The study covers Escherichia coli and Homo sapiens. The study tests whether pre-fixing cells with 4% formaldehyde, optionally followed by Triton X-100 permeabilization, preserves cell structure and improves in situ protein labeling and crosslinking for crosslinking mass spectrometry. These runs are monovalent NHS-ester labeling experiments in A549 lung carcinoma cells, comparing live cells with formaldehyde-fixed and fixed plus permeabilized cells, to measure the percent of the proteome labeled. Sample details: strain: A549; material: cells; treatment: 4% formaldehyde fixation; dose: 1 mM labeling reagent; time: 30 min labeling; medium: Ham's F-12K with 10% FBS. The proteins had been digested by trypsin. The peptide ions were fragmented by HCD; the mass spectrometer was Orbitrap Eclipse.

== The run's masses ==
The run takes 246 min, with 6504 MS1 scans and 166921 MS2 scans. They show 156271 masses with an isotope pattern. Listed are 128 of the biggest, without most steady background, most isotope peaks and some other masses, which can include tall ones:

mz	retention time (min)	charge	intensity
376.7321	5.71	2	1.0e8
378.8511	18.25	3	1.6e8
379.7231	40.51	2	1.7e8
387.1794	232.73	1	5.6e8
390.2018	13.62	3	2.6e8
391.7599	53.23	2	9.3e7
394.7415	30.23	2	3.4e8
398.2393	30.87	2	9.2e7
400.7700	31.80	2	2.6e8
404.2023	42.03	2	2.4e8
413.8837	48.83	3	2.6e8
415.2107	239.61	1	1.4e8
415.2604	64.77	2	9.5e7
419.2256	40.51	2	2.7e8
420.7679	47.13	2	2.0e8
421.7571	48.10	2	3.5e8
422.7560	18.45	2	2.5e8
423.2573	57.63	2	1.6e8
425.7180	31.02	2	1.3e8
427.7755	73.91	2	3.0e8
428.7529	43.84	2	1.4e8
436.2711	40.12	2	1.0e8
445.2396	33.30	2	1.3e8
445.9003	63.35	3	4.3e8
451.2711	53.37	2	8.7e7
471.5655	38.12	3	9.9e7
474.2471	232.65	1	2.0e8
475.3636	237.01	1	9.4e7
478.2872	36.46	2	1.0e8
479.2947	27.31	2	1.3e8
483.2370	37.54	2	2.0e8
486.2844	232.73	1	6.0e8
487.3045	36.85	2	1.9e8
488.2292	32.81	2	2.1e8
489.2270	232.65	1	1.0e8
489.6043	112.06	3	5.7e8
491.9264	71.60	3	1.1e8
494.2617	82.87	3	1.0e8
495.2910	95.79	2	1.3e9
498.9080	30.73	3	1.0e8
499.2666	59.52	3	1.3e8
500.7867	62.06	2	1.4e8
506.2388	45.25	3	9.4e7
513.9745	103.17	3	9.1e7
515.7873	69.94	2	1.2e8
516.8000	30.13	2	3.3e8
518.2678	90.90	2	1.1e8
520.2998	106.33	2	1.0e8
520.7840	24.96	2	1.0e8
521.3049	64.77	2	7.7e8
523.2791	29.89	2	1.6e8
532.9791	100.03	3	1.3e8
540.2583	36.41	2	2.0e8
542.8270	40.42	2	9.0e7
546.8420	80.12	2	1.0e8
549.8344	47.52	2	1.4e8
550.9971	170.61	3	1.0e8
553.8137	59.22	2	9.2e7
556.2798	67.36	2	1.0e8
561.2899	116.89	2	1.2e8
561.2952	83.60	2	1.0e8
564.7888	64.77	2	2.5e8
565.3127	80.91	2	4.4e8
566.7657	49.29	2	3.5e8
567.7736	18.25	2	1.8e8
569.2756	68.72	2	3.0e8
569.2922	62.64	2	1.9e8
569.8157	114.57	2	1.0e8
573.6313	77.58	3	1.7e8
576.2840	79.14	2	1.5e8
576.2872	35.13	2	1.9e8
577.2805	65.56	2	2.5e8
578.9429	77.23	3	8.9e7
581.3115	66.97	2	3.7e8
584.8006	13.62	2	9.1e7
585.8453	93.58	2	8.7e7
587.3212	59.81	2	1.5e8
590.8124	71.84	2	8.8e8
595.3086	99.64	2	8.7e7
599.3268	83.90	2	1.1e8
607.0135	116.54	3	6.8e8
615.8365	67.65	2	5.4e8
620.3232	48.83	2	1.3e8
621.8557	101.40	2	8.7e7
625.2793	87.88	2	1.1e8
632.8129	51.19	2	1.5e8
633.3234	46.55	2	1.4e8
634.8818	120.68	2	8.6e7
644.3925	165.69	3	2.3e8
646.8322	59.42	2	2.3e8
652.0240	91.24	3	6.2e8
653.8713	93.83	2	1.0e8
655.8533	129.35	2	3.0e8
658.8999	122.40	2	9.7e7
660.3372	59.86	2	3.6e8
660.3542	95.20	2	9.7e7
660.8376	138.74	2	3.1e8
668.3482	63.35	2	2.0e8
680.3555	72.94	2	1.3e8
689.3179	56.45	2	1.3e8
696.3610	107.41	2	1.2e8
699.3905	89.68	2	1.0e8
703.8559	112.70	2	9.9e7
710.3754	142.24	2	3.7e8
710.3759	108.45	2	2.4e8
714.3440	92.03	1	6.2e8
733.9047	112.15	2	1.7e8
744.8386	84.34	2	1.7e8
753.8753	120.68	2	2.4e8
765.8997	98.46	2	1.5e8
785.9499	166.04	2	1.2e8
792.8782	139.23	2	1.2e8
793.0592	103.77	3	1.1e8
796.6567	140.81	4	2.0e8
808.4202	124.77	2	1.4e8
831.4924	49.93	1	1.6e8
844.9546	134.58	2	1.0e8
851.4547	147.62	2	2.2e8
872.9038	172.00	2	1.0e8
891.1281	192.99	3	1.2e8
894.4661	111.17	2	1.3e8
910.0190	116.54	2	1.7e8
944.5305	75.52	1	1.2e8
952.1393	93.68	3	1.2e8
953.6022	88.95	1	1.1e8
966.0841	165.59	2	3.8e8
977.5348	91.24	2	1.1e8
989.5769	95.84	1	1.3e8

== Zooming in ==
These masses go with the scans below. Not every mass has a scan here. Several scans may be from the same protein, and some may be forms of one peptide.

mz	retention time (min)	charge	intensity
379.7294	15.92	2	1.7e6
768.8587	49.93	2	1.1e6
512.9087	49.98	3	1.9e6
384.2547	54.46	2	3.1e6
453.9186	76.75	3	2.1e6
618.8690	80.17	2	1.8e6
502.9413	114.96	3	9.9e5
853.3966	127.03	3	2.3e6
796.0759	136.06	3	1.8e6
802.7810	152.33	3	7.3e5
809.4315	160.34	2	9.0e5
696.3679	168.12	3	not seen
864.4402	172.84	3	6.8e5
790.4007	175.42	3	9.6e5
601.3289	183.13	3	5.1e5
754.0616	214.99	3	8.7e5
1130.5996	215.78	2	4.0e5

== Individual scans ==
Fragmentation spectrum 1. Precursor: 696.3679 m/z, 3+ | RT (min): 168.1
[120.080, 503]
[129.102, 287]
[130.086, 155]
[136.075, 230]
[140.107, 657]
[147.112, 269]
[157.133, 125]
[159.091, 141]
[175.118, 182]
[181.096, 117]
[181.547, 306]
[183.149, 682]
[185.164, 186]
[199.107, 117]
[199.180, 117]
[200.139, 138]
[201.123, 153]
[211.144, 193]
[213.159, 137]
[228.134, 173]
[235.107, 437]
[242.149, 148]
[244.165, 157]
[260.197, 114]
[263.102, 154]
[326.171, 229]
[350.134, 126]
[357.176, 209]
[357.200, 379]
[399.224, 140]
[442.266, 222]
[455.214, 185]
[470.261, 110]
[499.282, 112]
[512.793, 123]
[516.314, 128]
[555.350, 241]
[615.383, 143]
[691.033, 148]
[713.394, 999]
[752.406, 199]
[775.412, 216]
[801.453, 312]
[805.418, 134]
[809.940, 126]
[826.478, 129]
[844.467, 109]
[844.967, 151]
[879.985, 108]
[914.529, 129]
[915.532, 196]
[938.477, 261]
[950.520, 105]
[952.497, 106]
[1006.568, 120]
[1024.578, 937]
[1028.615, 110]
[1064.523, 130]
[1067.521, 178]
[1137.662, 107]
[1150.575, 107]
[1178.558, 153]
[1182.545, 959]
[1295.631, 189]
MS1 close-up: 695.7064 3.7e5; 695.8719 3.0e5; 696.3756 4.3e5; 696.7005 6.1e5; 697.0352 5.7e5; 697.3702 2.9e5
Peak identities: y1 +R = 175.12, y5 = 713.39, y5++ = 357.20, y6 +I = 826.48, y8 +PT = 1024.58, y8++ = 512.79, y9 +L = 1137.66, b2 +DF = 263.10, b3 +S = 350.13, y8-H2O = 1006.57, a2 = 235.11, int. DK[Propionyl]V = 399.22, int. ADK[Propionyl]V = 470.26, Imm-F = 120.08
Candidate: DFSMADK[Propionyl]VLPTIPK[Propionyl]EQR
Confidence: 0.40
From: Coatomer subunit beta' (COPB2, P35606), if the peptide is right

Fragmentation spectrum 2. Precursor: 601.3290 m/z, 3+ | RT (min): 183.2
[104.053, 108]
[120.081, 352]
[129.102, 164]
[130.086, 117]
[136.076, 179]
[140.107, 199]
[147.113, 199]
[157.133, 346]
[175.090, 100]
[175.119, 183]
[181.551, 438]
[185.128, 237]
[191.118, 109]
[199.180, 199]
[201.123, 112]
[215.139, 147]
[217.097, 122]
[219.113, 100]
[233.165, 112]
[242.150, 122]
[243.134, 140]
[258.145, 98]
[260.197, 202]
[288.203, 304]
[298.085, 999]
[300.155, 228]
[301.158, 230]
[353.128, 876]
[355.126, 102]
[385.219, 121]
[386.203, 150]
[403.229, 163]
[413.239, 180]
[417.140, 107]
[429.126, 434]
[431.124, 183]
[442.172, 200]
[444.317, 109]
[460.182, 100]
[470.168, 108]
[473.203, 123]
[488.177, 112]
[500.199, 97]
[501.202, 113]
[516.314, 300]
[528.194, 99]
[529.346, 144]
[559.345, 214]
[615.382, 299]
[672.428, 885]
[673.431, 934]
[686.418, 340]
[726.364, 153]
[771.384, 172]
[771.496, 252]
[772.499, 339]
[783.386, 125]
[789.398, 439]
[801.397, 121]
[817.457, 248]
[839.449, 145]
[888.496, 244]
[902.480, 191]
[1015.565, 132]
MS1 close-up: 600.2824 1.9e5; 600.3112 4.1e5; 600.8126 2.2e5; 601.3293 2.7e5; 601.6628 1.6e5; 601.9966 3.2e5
Peak identities: y1 +K = 147.11, y3 +QQ = 403.23, y4 +I = 516.31, y5 +V = 615.38, y6 +A = 686.42, y7 +M = 817.46, y8 +A = 888.50, b2 +AL = 185.13, b8 = 801.40, y1-H2O = 129.10, y1-NH3 = 130.09, y2-NH3 = 258.15, y3-H2O = 385.22, y3-NH3 = 386.20, b8-H2O = 783.39, a2 = 157.13, Imm-M = 104.05
Candidate: ALEDITASIAMAVIQQK
Confidence: 0.99
From: Gem-associated protein 4 (GEMIN4, P57678)

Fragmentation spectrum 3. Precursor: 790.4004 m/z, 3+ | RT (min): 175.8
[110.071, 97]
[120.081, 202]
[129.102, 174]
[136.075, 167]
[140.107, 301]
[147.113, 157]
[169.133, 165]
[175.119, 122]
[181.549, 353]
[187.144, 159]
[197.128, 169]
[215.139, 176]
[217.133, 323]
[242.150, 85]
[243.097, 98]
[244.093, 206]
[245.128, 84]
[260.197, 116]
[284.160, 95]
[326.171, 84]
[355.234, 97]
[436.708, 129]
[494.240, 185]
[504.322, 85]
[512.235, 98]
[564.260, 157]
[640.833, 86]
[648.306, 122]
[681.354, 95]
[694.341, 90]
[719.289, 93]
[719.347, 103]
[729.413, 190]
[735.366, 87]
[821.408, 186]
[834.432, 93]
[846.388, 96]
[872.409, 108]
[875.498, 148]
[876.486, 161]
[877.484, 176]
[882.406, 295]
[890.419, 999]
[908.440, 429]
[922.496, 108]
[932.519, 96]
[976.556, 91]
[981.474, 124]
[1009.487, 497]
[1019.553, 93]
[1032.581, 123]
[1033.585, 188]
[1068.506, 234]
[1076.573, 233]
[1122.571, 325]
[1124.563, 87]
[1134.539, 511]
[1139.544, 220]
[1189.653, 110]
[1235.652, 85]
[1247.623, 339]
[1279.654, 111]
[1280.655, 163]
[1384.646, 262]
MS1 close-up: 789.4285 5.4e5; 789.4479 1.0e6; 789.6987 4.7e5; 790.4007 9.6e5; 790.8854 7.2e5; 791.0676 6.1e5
Peak identities: y1 +K = 147.11, y2 +I = 260.20, y3++ +L = 187.14, y4 +M = 504.32, y7 +SDD = 821.41, y8 +S = 908.44, y9 +T = 1009.49, y10 +L = 1122.57, y11 +I = 1235.65, y18+++ = 681.35, b5 = 564.26, b8 +PTQ = 890.42, b9++ +P = 494.24, b10 +F = 1134.54, b11 +I = 1247.62, y1-H2O = 129.10, b8-H2O = 872.41, b8-H2O++ = 436.71, int. LT-H2O = 197.13, int. LT = 215.14, int. PF-CO = 217.13, int. PF = 245.13, Imm-H = 110.07, Imm-F = 120.08
Candidate: C[Pyro-carbamidomethyl]IAVHPTQPFILTSSDDMLIK
Confidence: 0.70
From: Coatomer subunit beta' (COPB2, P35606), if the peptide is right

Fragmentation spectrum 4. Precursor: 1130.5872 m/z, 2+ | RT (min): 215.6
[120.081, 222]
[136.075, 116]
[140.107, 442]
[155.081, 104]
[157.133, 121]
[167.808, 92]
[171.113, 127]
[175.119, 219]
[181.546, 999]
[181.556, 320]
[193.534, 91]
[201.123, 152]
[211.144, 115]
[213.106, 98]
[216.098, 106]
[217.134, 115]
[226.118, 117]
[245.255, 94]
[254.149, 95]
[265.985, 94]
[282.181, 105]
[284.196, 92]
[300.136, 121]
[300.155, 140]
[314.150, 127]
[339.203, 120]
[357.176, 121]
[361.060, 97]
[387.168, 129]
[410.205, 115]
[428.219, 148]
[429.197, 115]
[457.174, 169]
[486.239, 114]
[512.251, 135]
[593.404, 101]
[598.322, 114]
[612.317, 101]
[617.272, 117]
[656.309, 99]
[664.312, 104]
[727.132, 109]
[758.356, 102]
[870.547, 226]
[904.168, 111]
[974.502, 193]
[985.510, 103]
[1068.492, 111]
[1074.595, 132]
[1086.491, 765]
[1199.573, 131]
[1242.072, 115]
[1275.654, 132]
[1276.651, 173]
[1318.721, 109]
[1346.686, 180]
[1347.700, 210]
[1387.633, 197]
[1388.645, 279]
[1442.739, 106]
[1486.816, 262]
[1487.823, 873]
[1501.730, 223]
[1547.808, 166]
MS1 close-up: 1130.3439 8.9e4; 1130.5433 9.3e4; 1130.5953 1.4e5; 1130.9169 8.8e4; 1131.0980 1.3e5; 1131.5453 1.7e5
Peak identities: y1 +R = 175.12, y7 = 974.50, y10 +MAV = 1275.65, y11 +A = 1346.69, b4 = 429.20, b10 = 985.51, y12-NH3 = 1442.74, a2 = 157.13, y10 isotope = 1276.65, y11 isotope = 1347.70
Candidate: ALEDITASIAMAVIQQK[Propionyl]MDR
Confidence: 0.25
From: Gem-associated protein 4 (GEMIN4, P57678), if the peptide is right

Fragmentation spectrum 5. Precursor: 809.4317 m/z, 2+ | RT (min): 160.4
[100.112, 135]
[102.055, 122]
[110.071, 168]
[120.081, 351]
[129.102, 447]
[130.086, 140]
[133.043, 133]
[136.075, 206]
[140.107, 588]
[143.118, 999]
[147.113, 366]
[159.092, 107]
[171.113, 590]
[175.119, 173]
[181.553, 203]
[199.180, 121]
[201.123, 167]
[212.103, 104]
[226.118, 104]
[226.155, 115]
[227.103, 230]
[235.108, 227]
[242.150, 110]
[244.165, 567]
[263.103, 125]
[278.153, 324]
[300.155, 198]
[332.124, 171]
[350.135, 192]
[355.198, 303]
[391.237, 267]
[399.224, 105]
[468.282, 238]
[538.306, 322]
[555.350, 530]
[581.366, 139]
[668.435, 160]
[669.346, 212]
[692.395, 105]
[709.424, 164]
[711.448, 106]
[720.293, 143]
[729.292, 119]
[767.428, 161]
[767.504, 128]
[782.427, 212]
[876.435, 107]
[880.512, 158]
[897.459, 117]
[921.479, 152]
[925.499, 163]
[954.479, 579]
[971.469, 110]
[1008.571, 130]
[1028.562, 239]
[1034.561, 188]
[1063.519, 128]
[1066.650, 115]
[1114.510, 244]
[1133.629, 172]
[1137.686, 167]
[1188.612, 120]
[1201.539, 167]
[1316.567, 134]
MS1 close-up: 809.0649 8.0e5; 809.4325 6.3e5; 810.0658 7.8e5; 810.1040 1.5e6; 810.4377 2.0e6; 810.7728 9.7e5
Peak identities: y1 +K = 147.11, y2 +P = 244.17, y5 +PTI = 555.35, y6 +L = 668.44, y7 +V = 767.50, y9 +DK[Propionyl] = 1066.65, y10 +A = 1137.69, b2 +DF = 263.10, b3 +S = 350.14, b9 = 1063.52, y1-H2O = 129.10, y1-NH3 = 130.09, y2-H2O = 226.16, b3-H2O = 332.12, a2 = 235.11, int. DK[Propionyl]V = 399.22, Imm-F = 120.08
Candidate: DFSMADK[Propionyl]VLPTIPK
Confidence: 0.90
From: Coatomer subunit beta' (COPB2, P35606)

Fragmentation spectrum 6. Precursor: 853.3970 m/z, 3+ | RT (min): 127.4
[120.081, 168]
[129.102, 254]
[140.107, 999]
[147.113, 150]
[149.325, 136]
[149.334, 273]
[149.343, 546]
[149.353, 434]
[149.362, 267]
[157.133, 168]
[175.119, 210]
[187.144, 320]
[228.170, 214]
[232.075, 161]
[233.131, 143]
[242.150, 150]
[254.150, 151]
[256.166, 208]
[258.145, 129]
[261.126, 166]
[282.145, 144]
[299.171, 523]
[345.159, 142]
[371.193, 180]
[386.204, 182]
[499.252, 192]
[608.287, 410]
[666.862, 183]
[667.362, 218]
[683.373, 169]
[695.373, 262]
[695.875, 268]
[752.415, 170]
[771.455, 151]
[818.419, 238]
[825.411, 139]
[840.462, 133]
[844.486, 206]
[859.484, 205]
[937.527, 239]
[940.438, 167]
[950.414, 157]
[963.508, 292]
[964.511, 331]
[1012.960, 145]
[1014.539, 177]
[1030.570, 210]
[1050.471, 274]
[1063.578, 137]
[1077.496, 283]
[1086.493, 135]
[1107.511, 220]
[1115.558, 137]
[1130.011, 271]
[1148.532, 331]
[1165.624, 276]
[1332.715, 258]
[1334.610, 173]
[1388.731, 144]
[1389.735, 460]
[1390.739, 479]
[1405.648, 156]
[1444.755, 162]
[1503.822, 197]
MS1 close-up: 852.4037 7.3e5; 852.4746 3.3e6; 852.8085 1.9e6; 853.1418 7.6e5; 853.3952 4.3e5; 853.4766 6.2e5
Peak identities: y1 +R = 175.12, y7 = 825.41, y8 +D = 940.44, y9 +H = 1077.50, y10 +A = 1148.53, y11 +W = 1334.61, y12 +A = 1405.65, y18++ = 1012.96, y19++ +F = 1086.49, y20++ +S = 1130.01, b2 +NK[Propionyl] = 299.17, b3 +S = 386.20, b2-NH3 = 282.15, Imm-F = 120.08
Candidate: NK[Propionyl]SFGSAQEFAWAHDSSEYAIR as its M+1 isotope
Confidence: 0.40
From: Coatomer subunit beta' (COPB2, P35606), if the peptide is right

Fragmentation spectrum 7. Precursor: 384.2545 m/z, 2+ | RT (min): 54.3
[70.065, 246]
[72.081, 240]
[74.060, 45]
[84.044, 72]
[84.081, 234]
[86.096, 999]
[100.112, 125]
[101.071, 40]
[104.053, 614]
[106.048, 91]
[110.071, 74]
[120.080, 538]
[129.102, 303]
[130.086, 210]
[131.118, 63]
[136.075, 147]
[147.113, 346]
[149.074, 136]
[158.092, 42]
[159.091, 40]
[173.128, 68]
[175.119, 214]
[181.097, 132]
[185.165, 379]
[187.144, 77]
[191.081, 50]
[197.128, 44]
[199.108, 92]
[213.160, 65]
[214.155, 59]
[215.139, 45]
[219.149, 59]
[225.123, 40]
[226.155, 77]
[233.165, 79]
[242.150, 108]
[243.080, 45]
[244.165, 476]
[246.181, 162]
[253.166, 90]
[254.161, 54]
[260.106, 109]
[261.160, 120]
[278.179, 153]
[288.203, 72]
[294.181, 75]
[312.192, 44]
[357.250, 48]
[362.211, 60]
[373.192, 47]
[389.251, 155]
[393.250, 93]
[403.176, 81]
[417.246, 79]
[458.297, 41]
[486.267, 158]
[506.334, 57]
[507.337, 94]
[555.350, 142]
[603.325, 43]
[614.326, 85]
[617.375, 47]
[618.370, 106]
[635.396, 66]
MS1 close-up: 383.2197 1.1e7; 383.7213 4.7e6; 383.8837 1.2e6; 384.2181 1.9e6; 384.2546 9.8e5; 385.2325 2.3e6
Against scan 5, this peptide measures about 850.35 Da lighter. Recurring here: that scan's y1, y2 and y5. Shifted by that mass: that scan's b9 to 213.16 (b2 here).
Peak identities: y1 +K = 147.11, y2 +P = 244.17, y3 +I = 357.25, y4 +T = 458.30, y5 +P = 555.35, y5++ = 278.18, b2 +VL = 213.16, y1-H2O = 129.10, y1-NH3 = 130.09, y2-H2O = 226.16, b4-H2O = 393.25, b5-H2O = 506.33, a2 = 185.17, int. LPT-H2O = 294.18, int. LPT = 312.19, Imm-P = 70.07, Imm-V = 72.08, Imm-T = 74.06, Imm-K-NH3 = 84.08, Imm-L/I = 86.10
Candidate: VLPTIPK
Confidence: 0.98
From: Coatomer subunit beta' (COPB2, P35606) (or a close relative)

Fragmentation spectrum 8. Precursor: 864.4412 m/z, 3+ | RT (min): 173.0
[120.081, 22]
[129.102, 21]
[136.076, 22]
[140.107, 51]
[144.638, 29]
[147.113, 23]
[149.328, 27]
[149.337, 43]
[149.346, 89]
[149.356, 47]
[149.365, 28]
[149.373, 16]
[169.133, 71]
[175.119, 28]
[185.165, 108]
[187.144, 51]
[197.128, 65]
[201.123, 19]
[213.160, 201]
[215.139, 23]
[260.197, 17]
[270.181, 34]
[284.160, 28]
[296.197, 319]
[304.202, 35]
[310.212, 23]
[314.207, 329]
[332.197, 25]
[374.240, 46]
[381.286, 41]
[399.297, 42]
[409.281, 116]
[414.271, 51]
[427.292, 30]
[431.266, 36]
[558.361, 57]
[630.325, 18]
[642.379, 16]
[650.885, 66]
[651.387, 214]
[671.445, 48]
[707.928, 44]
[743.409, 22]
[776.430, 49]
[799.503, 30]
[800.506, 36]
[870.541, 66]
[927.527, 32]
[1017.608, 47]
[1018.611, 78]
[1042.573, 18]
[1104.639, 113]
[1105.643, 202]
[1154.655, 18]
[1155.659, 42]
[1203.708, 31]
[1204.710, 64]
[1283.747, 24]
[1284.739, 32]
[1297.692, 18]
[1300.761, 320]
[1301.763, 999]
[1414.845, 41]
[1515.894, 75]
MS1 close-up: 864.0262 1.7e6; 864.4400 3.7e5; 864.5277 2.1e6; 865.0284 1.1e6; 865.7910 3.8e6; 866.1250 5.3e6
Peak identities: y1 +K = 147.11, y2 +L = 260.20, y4 +PG = 414.27, y1-H2O = 129.10, Imm-F = 120.08, Imm-Y = 136.08
Candidate: VNQK[Propionyl]AAESLADPTEYENLFPGLK as its M+1 isotope
Confidence: 0.25
Alternative assignments: VNQKAAESLADPTEYENLFPGLK[Propionyl] as its M+1 isotope [0.15]
These differ only in where the modification sits.
From: Coatomer subunit beta' (COPB2, P35606), if the peptide is right

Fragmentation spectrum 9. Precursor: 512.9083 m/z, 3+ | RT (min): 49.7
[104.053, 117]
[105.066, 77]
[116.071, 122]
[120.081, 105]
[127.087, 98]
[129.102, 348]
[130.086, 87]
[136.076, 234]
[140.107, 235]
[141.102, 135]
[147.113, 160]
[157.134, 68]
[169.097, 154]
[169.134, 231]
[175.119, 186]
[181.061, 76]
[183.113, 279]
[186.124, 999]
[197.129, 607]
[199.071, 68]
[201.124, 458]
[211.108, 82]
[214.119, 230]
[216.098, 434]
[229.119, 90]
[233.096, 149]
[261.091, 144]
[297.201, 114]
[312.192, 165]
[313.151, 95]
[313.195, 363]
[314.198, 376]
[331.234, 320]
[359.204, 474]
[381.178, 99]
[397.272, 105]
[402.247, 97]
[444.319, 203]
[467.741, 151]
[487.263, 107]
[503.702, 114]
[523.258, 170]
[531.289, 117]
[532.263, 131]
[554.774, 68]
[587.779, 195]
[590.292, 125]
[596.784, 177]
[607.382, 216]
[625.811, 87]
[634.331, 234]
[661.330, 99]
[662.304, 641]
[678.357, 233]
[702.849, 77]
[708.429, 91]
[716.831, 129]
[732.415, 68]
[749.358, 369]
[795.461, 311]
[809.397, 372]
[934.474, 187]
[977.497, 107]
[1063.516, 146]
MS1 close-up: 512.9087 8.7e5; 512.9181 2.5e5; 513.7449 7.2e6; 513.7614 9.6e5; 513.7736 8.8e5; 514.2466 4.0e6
Peak identities: y1 +R = 175.12, y3 +PS = 359.20, y4 +Q = 487.26, y5 +F = 634.33, y6 +D = 749.36, y8 +GK = 934.47, y8++ = 467.74, y9 +E = 1063.52, y9++ = 532.26, y10++ +E = 596.78, y11++ +M = 662.30, b2 +NV = 214.12, y9-H2O++ = 523.26, y10-H2O++ = 587.78, a2 = 186.12, int. QPS = 313.15, Imm-M = 104.05, Imm-F = 120.08
Candidate: NVMEEGKDFQPSR
Confidence: 0.99
From: Coatomer subunit beta' (COPB2, P35606)

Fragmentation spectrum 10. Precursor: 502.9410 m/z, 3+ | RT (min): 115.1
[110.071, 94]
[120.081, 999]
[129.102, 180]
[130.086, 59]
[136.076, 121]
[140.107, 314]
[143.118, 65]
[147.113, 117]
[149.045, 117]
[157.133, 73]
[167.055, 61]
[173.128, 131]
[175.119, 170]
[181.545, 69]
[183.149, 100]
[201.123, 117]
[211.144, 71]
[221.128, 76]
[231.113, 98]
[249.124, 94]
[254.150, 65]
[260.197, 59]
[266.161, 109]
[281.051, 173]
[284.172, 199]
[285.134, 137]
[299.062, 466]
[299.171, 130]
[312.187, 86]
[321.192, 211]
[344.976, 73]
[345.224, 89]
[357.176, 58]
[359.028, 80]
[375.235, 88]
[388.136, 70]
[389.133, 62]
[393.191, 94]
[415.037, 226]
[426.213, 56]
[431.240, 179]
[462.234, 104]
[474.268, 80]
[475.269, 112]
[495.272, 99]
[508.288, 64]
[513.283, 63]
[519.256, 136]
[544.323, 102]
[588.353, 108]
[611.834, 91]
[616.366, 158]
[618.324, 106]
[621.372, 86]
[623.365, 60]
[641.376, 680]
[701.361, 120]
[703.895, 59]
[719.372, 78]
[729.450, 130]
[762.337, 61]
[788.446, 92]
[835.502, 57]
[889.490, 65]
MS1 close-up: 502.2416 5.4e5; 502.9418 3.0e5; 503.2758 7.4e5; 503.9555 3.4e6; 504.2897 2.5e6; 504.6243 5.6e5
Peak identities: y1 +K = 147.11, y2 +H = 284.17, y3 +F = 431.24, y4 +I = 544.32, y5 +P = 641.38, y5++ = 321.19, y6 +F = 788.45, y7 +T = 889.49, b2 +K[Propionyl]N = 299.17, b3 +Y = 462.23, b4 +G = 519.26, b5 +V = 618.32, b6 +T = 719.37, y1-H2O = 129.10, y1-NH3 = 130.09, y2-H2O = 266.16, b6-H2O = 701.36, a1 = 157.13, int. VT-CO = 173.13, int. PI-CO = 183.15, int. VT = 201.12, int. PI = 211.14, int. TF-CO = 221.13, int. TF-H2O = 231.11, int. TF = 249.12, int. FH = 285.13, int. PIFH = 495.27, Imm-H = 110.07, Imm-F = 120.08, Imm-Y = 136.08
Candidate: K[Propionyl]NYGVTFPIFHK
Confidence: 0.80
Alternative assignments: [Propionyl]-KNYGVTFPIFHK [0.10]
These differ only in where the modification sits.
From: Probable glutathione peroxidase 8 (GPX8, Q8TED1)

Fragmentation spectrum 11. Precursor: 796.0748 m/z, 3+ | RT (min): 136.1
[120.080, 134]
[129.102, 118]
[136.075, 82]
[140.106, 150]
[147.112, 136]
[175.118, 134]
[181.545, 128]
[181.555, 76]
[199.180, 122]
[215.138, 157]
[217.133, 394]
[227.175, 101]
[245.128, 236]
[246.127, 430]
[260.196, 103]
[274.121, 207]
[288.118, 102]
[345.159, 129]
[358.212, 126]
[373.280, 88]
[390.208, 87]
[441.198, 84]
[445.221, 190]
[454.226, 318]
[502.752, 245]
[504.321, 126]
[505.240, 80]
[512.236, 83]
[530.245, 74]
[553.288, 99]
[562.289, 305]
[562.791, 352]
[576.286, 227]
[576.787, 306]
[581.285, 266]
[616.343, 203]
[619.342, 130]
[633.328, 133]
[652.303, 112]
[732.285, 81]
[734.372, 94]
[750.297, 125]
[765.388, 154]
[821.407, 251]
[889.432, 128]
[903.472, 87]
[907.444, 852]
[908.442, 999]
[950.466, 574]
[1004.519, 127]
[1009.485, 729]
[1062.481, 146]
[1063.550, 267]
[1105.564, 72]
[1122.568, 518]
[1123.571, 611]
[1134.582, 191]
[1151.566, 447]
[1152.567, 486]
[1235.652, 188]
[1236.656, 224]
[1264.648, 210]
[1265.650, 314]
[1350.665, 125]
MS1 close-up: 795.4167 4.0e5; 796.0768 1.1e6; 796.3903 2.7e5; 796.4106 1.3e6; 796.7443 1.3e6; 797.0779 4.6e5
Peak identities: y1 +K = 147.11, y2 +I = 260.20, y3 +L = 373.28, y4 +M = 504.32, y5 +D = 619.34, y6 +D = 734.37, y7 +S = 821.41, y8 +S = 908.44, y9 +T = 1009.49, y10 +L = 1122.57, y11 +I = 1235.65, y16++ = 903.47, b2 +C[Carbamidomethyl]I = 274.12, b3 +A = 345.16, b5 +VH = 581.29, b8 +PTQ = 907.44, b8++ = 454.23, b9++ +P = 502.75, b10 +F = 1151.57, b10++ = 576.29, b11 +I = 1264.65, y1-H2O = 129.10, b8-H2O = 889.43, b8-H2O++ = 445.22, a2 = 246.13, a5 = 553.29, a10 = 1123.57, a11 = 1236.66, int. IL-CO = 199.18, int. LT = 215.14, int. PF-CO = 217.13, int. IL = 227.18, int. PF = 245.13, int. PFI = 358.21, Imm-F = 120.08, b10++ isotope = 576.79, b10 isotope = 1152.57, b11 isotope = 1265.65
Candidate: C[Carbamidomethyl]IAVHPTQPFILTSSDDMLIK
Confidence: 0.99
From: Coatomer subunit beta' (COPB2, P35606)
Likely co-fragmented peptide: ELSEALGQIFDSQR/2 at m/z 796.90, with y1 = 175.12, y3 = 390.21, b5 = 530.25, y5 = 652.30, y6 = 765.39, y8 = 950.47, y9 = 1063.55, y10 = 1134.58, y12 = 1350.67

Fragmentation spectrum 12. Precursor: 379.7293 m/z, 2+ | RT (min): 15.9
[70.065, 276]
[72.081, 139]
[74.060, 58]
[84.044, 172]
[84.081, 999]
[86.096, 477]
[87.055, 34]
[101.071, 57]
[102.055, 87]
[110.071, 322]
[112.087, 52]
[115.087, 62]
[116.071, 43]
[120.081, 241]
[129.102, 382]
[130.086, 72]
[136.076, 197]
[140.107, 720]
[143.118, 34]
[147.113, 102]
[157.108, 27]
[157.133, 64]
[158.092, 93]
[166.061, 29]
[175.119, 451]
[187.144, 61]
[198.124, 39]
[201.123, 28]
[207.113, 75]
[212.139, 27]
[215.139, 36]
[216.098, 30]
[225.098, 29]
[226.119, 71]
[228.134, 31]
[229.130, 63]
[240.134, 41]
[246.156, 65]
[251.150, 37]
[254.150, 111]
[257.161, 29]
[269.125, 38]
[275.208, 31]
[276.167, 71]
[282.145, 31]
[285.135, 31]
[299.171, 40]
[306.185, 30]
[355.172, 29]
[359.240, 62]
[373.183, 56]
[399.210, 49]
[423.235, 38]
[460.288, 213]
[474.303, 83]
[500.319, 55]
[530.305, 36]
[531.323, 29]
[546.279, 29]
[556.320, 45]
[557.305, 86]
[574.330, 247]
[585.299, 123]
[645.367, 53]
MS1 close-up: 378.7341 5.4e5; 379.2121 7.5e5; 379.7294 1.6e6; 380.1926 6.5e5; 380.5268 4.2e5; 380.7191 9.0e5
Peak identities: y1 +R = 175.12, y3 +AL = 359.24, y4 +T = 460.29, y5 +A = 531.32, y6 +N = 645.37, b2 +IN = 228.13, b3 +A = 299.17, y1-H2O = 157.11, y1-NH3 = 158.09, y5-H2O++ = 257.16, b3-NH3 = 282.15, Imm-T = 74.06, Imm-L/I = 86.10, Imm-N = 87.06, Imm-R-NH3 = 112.09
Candidate: INATALR
Confidence: 0.50
Alternative assignments: LNATAIR [0.50]
The sequence fits with Ile and with Leu.
From: Fas-binding factor 1 (FBF1, Q8TES7) (or a close relative)

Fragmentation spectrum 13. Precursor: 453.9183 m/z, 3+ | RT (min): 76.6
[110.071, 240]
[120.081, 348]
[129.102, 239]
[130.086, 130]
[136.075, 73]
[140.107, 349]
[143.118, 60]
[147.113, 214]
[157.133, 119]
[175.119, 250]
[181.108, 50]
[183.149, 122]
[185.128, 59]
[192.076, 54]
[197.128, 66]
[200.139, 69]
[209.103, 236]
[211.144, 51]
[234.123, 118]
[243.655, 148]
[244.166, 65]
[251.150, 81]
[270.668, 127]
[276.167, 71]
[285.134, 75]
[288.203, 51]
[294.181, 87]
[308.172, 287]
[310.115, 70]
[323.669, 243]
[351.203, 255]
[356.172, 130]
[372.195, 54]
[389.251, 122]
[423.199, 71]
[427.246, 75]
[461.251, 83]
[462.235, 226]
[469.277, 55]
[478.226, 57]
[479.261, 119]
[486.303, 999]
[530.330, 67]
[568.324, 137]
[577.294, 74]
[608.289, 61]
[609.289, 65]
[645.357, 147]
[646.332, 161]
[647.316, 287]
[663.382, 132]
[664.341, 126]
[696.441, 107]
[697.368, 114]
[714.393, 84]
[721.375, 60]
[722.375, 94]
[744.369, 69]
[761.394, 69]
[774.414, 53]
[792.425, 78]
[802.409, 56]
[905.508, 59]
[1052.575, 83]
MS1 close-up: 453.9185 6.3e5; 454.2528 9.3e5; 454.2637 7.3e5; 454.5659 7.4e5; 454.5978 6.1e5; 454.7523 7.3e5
Peak identities: y1 +K = 147.11, y2 +F = 294.18, y3 +G = 351.20, y4 +Q = 479.26, y5 +K[Propionyl] = 663.38, y6 +E = 792.43, y7 +L = 905.51, y8 +F = 1052.58, b3 +VAH = 308.17, b5 +FL = 568.32, b6 +E = 697.37, y1-H2O = 129.10, y1-NH3 = 130.09, y4-H2O = 461.25, y4-NH3 = 462.24, y6-H2O = 774.41, a2 = 143.12, int. AHF = 356.17, Imm-H = 110.07, Imm-F = 120.08
Candidate: VAHFLEK[Propionyl]QGFK
Confidence: 0.90
From: Coatomer subunit beta' (COPB2, P35606)

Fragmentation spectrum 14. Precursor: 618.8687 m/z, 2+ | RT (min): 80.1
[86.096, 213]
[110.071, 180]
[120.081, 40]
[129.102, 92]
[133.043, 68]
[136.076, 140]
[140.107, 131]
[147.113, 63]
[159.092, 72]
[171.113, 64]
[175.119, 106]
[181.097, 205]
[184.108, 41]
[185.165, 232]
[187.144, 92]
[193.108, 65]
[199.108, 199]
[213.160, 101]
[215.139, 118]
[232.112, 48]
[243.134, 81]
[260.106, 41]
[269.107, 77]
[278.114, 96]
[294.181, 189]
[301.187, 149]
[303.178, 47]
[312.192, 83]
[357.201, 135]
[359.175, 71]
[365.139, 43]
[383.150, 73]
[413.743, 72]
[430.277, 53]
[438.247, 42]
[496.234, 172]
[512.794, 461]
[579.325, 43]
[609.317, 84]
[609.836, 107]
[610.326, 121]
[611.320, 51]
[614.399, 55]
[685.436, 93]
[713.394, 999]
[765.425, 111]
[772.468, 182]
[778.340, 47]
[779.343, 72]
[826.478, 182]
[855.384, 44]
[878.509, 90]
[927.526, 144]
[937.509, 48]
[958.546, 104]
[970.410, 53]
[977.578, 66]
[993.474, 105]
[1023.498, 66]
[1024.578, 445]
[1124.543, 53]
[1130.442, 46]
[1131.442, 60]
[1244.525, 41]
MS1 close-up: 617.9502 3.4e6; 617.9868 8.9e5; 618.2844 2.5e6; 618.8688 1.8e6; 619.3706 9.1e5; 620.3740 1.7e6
Against scan 7, this peptide measures about 469.23 Da heavier. The peaks in common include that scan's b2. Shifted by that mass, divided by the ion's charge: that scan's y2 to 713.39 (y5 here), y3 to 826.48 (y6 here), y4 to 927.53 (y7 here), y5 to 1024.58 (y8 here), y5++ to 512.79 (y8++ here).
Peak identities: y1 +R = 175.12, y2 +Q = 303.18, y5 +PK[Propionyl]E = 713.39, y5++ = 357.20, y6 +I = 826.48, y6++ = 413.74, y7 +T = 927.53, y8 +P = 1024.58, y8++ = 512.79, b2 +VL = 213.16, a2 = 185.17, int. PT-CO = 171.11, int. PT-H2O = 181.10, int. TI-CO = 187.14, int. PT = 199.11, int. TI = 215.14, int. LPT-H2O = 294.18, int. LPT = 312.19, Imm-L/I = 86.10
Candidate: VLPTIPK[Propionyl]EQR
Confidence: 0.90
From: Coatomer subunit beta' (COPB2, P35606)

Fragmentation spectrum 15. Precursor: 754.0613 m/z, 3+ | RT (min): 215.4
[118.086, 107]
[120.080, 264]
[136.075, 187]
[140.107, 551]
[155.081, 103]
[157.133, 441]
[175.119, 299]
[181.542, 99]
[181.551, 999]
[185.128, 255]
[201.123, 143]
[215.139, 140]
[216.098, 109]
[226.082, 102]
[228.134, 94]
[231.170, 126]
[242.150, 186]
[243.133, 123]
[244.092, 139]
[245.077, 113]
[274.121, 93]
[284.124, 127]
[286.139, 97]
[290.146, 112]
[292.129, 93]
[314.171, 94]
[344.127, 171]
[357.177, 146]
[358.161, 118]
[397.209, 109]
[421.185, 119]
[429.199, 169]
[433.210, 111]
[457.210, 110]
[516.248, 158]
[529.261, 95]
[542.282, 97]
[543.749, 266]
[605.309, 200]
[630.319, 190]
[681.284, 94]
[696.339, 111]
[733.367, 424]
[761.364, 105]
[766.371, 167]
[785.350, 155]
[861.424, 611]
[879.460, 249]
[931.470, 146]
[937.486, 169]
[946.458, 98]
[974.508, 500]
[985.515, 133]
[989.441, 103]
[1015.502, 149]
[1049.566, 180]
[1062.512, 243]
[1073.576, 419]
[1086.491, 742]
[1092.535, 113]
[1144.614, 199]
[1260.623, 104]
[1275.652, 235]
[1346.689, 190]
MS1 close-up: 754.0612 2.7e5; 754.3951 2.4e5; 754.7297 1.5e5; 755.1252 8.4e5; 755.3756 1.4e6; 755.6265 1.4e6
Compared with scan 2, the neutral mass is about 458.20 Da heavier. Shared peaks include that scan's b2. Shifted by that mass: scan 2's y1 to 605.31 (y4 here), y3 to 861.42 (y6 here), y4 to 974.51 (y7 here), y5 to 1073.58 (y8 here), y6 to 1144.61 (y9 here).
Peak identities: y1 +R = 175.12, y2 +D = 290.15, y3 +M = 421.19, y4 +K[Propionyl] = 605.31, y5 +Q = 733.37, y6 +Q = 861.42, y7 +I = 974.51, y8 +V = 1073.58, y9 +A = 1144.61, y10 +M = 1275.65, y11 +A = 1346.69, b2 +AL = 185.13, b3 +E = 314.17, b4 +D = 429.20, b5 +I = 542.28, b10 = 985.52, a2 = 157.13, int. AMA = 274.12, int. LED = 358.16
Candidate: ALEDITASIAMAVIQQK[Propionyl]MDR
Confidence: 0.90
From: Gem-associated protein 4 (GEMIN4, P57678)

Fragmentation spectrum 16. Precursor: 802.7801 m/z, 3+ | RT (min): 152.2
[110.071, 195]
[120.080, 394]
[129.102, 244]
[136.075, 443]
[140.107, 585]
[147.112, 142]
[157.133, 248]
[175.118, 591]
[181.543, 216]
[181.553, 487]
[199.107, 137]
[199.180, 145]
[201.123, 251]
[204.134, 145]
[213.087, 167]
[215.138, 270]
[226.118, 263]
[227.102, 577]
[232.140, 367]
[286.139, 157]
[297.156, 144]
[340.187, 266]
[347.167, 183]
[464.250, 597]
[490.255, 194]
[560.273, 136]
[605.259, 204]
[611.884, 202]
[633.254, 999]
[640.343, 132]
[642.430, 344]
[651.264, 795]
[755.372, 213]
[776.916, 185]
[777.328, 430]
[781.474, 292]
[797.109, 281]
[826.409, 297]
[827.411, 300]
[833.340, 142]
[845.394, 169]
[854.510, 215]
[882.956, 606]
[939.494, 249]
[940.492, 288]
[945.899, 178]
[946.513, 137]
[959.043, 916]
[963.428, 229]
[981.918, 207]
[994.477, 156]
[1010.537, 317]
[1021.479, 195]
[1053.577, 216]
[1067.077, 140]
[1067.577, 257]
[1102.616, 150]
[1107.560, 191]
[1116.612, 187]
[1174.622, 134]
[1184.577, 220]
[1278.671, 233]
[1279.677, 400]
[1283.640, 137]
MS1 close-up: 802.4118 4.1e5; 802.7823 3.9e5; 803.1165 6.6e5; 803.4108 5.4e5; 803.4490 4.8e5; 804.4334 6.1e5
Peak identities: y1 +R = 175.12, y6 = 642.43, y8 +PD = 854.51, y11++ +VIR = 611.88, y14++ +PIE = 781.47, y17++ +PEE = 959.04, b6 = 845.39, b9 +PIE = 1184.58, b10 +V = 1283.64, b12++ +IR = 776.92, b14++ +PD = 882.96, b15++ +I = 939.49, b17++ +AA = 1010.54, b18++ +L = 1067.08, b19++ +V = 1116.61, parent-NH3+++ = 797.11, int. EPI = 340.19, Imm-F = 120.08, b18++ isotope = 1067.58
Candidate: [Formyl]-FWKPEEPIEVIRPDIAALVR
Confidence: 0.80
From: Probable glutathione peroxidase 8 (GPX8, Q8TED1), if the peptide is right

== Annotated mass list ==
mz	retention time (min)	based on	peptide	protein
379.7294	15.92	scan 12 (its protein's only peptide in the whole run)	INATALR (I or L uncertain)	FBF1 (or a close relative) (rests on one peptide)
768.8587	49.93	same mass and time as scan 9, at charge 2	NVMEEGKDFQPSR	COPB2
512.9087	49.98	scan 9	NVMEEGKDFQPSR	COPB2
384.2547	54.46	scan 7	VLPTIPK	COPB2 (or a close relative)
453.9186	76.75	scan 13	VAHFLEK[Propionyl]QGFK	COPB2
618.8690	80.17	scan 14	VLPTIPK[Propionyl]EQR	COPB2
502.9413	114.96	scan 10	K[Propionyl]NYGVTFPIFHK (site uncertain)	GPX8
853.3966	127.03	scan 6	NK[Propionyl]SFGSAQEFAWAHDSSEYAIR as its M+1 isotope (only a guess)	COPB2, if the peptide is right
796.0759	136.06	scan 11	C[Carbamidomethyl]IAVHPTQPFILTSSDDMLIK	COPB2
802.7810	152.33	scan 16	[Formyl]-FWKPEEPIEVIRPDIAALVR (uncertain)	GPX8, if the peptide is right
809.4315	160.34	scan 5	DFSMADK[Propionyl]VLPTIPK	COPB2
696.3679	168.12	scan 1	DFSMADK[Propionyl]VLPTIPK[Propionyl]EQR (only a guess)	COPB2, if the peptide is right
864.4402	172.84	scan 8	VNQK[Propionyl]AAESLADPTEYENLFPGLK as its M+1 isotope (only a guess)	COPB2, if the peptide is right
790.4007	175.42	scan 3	C[Pyro-carbamidomethyl]IAVHPTQPFILTSSDDMLIK (uncertain)	COPB2, if the peptide is right
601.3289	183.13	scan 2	ALEDITASIAMAVIQQK	GEMIN4
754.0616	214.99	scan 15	ALEDITASIAMAVIQQK[Propionyl]MDR	GEMIN4
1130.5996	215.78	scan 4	ALEDITASIAMAVIQQK[Propionyl]MDR (only a guess)	GEMIN4, if the peptide is right

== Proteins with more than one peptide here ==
- Scans 2 and 15: 2 peptides of Gem-associated protein 4 (GEMIN4, P57678). These scans cover residues 398-417 of its 1058 residues. Scan 4 may belong here too.
- Scans 5, 7, 9, 11, 13 and 14: 6 peptides of Coatomer subunit beta' (COPB2, P35606). These scans cover residues 104-124, 602-618, 621-631 and 834-846 of its 906 residues. 1 of the peptides could also come from a close relative. Scans 1, 3, 6 and 8 may belong here too.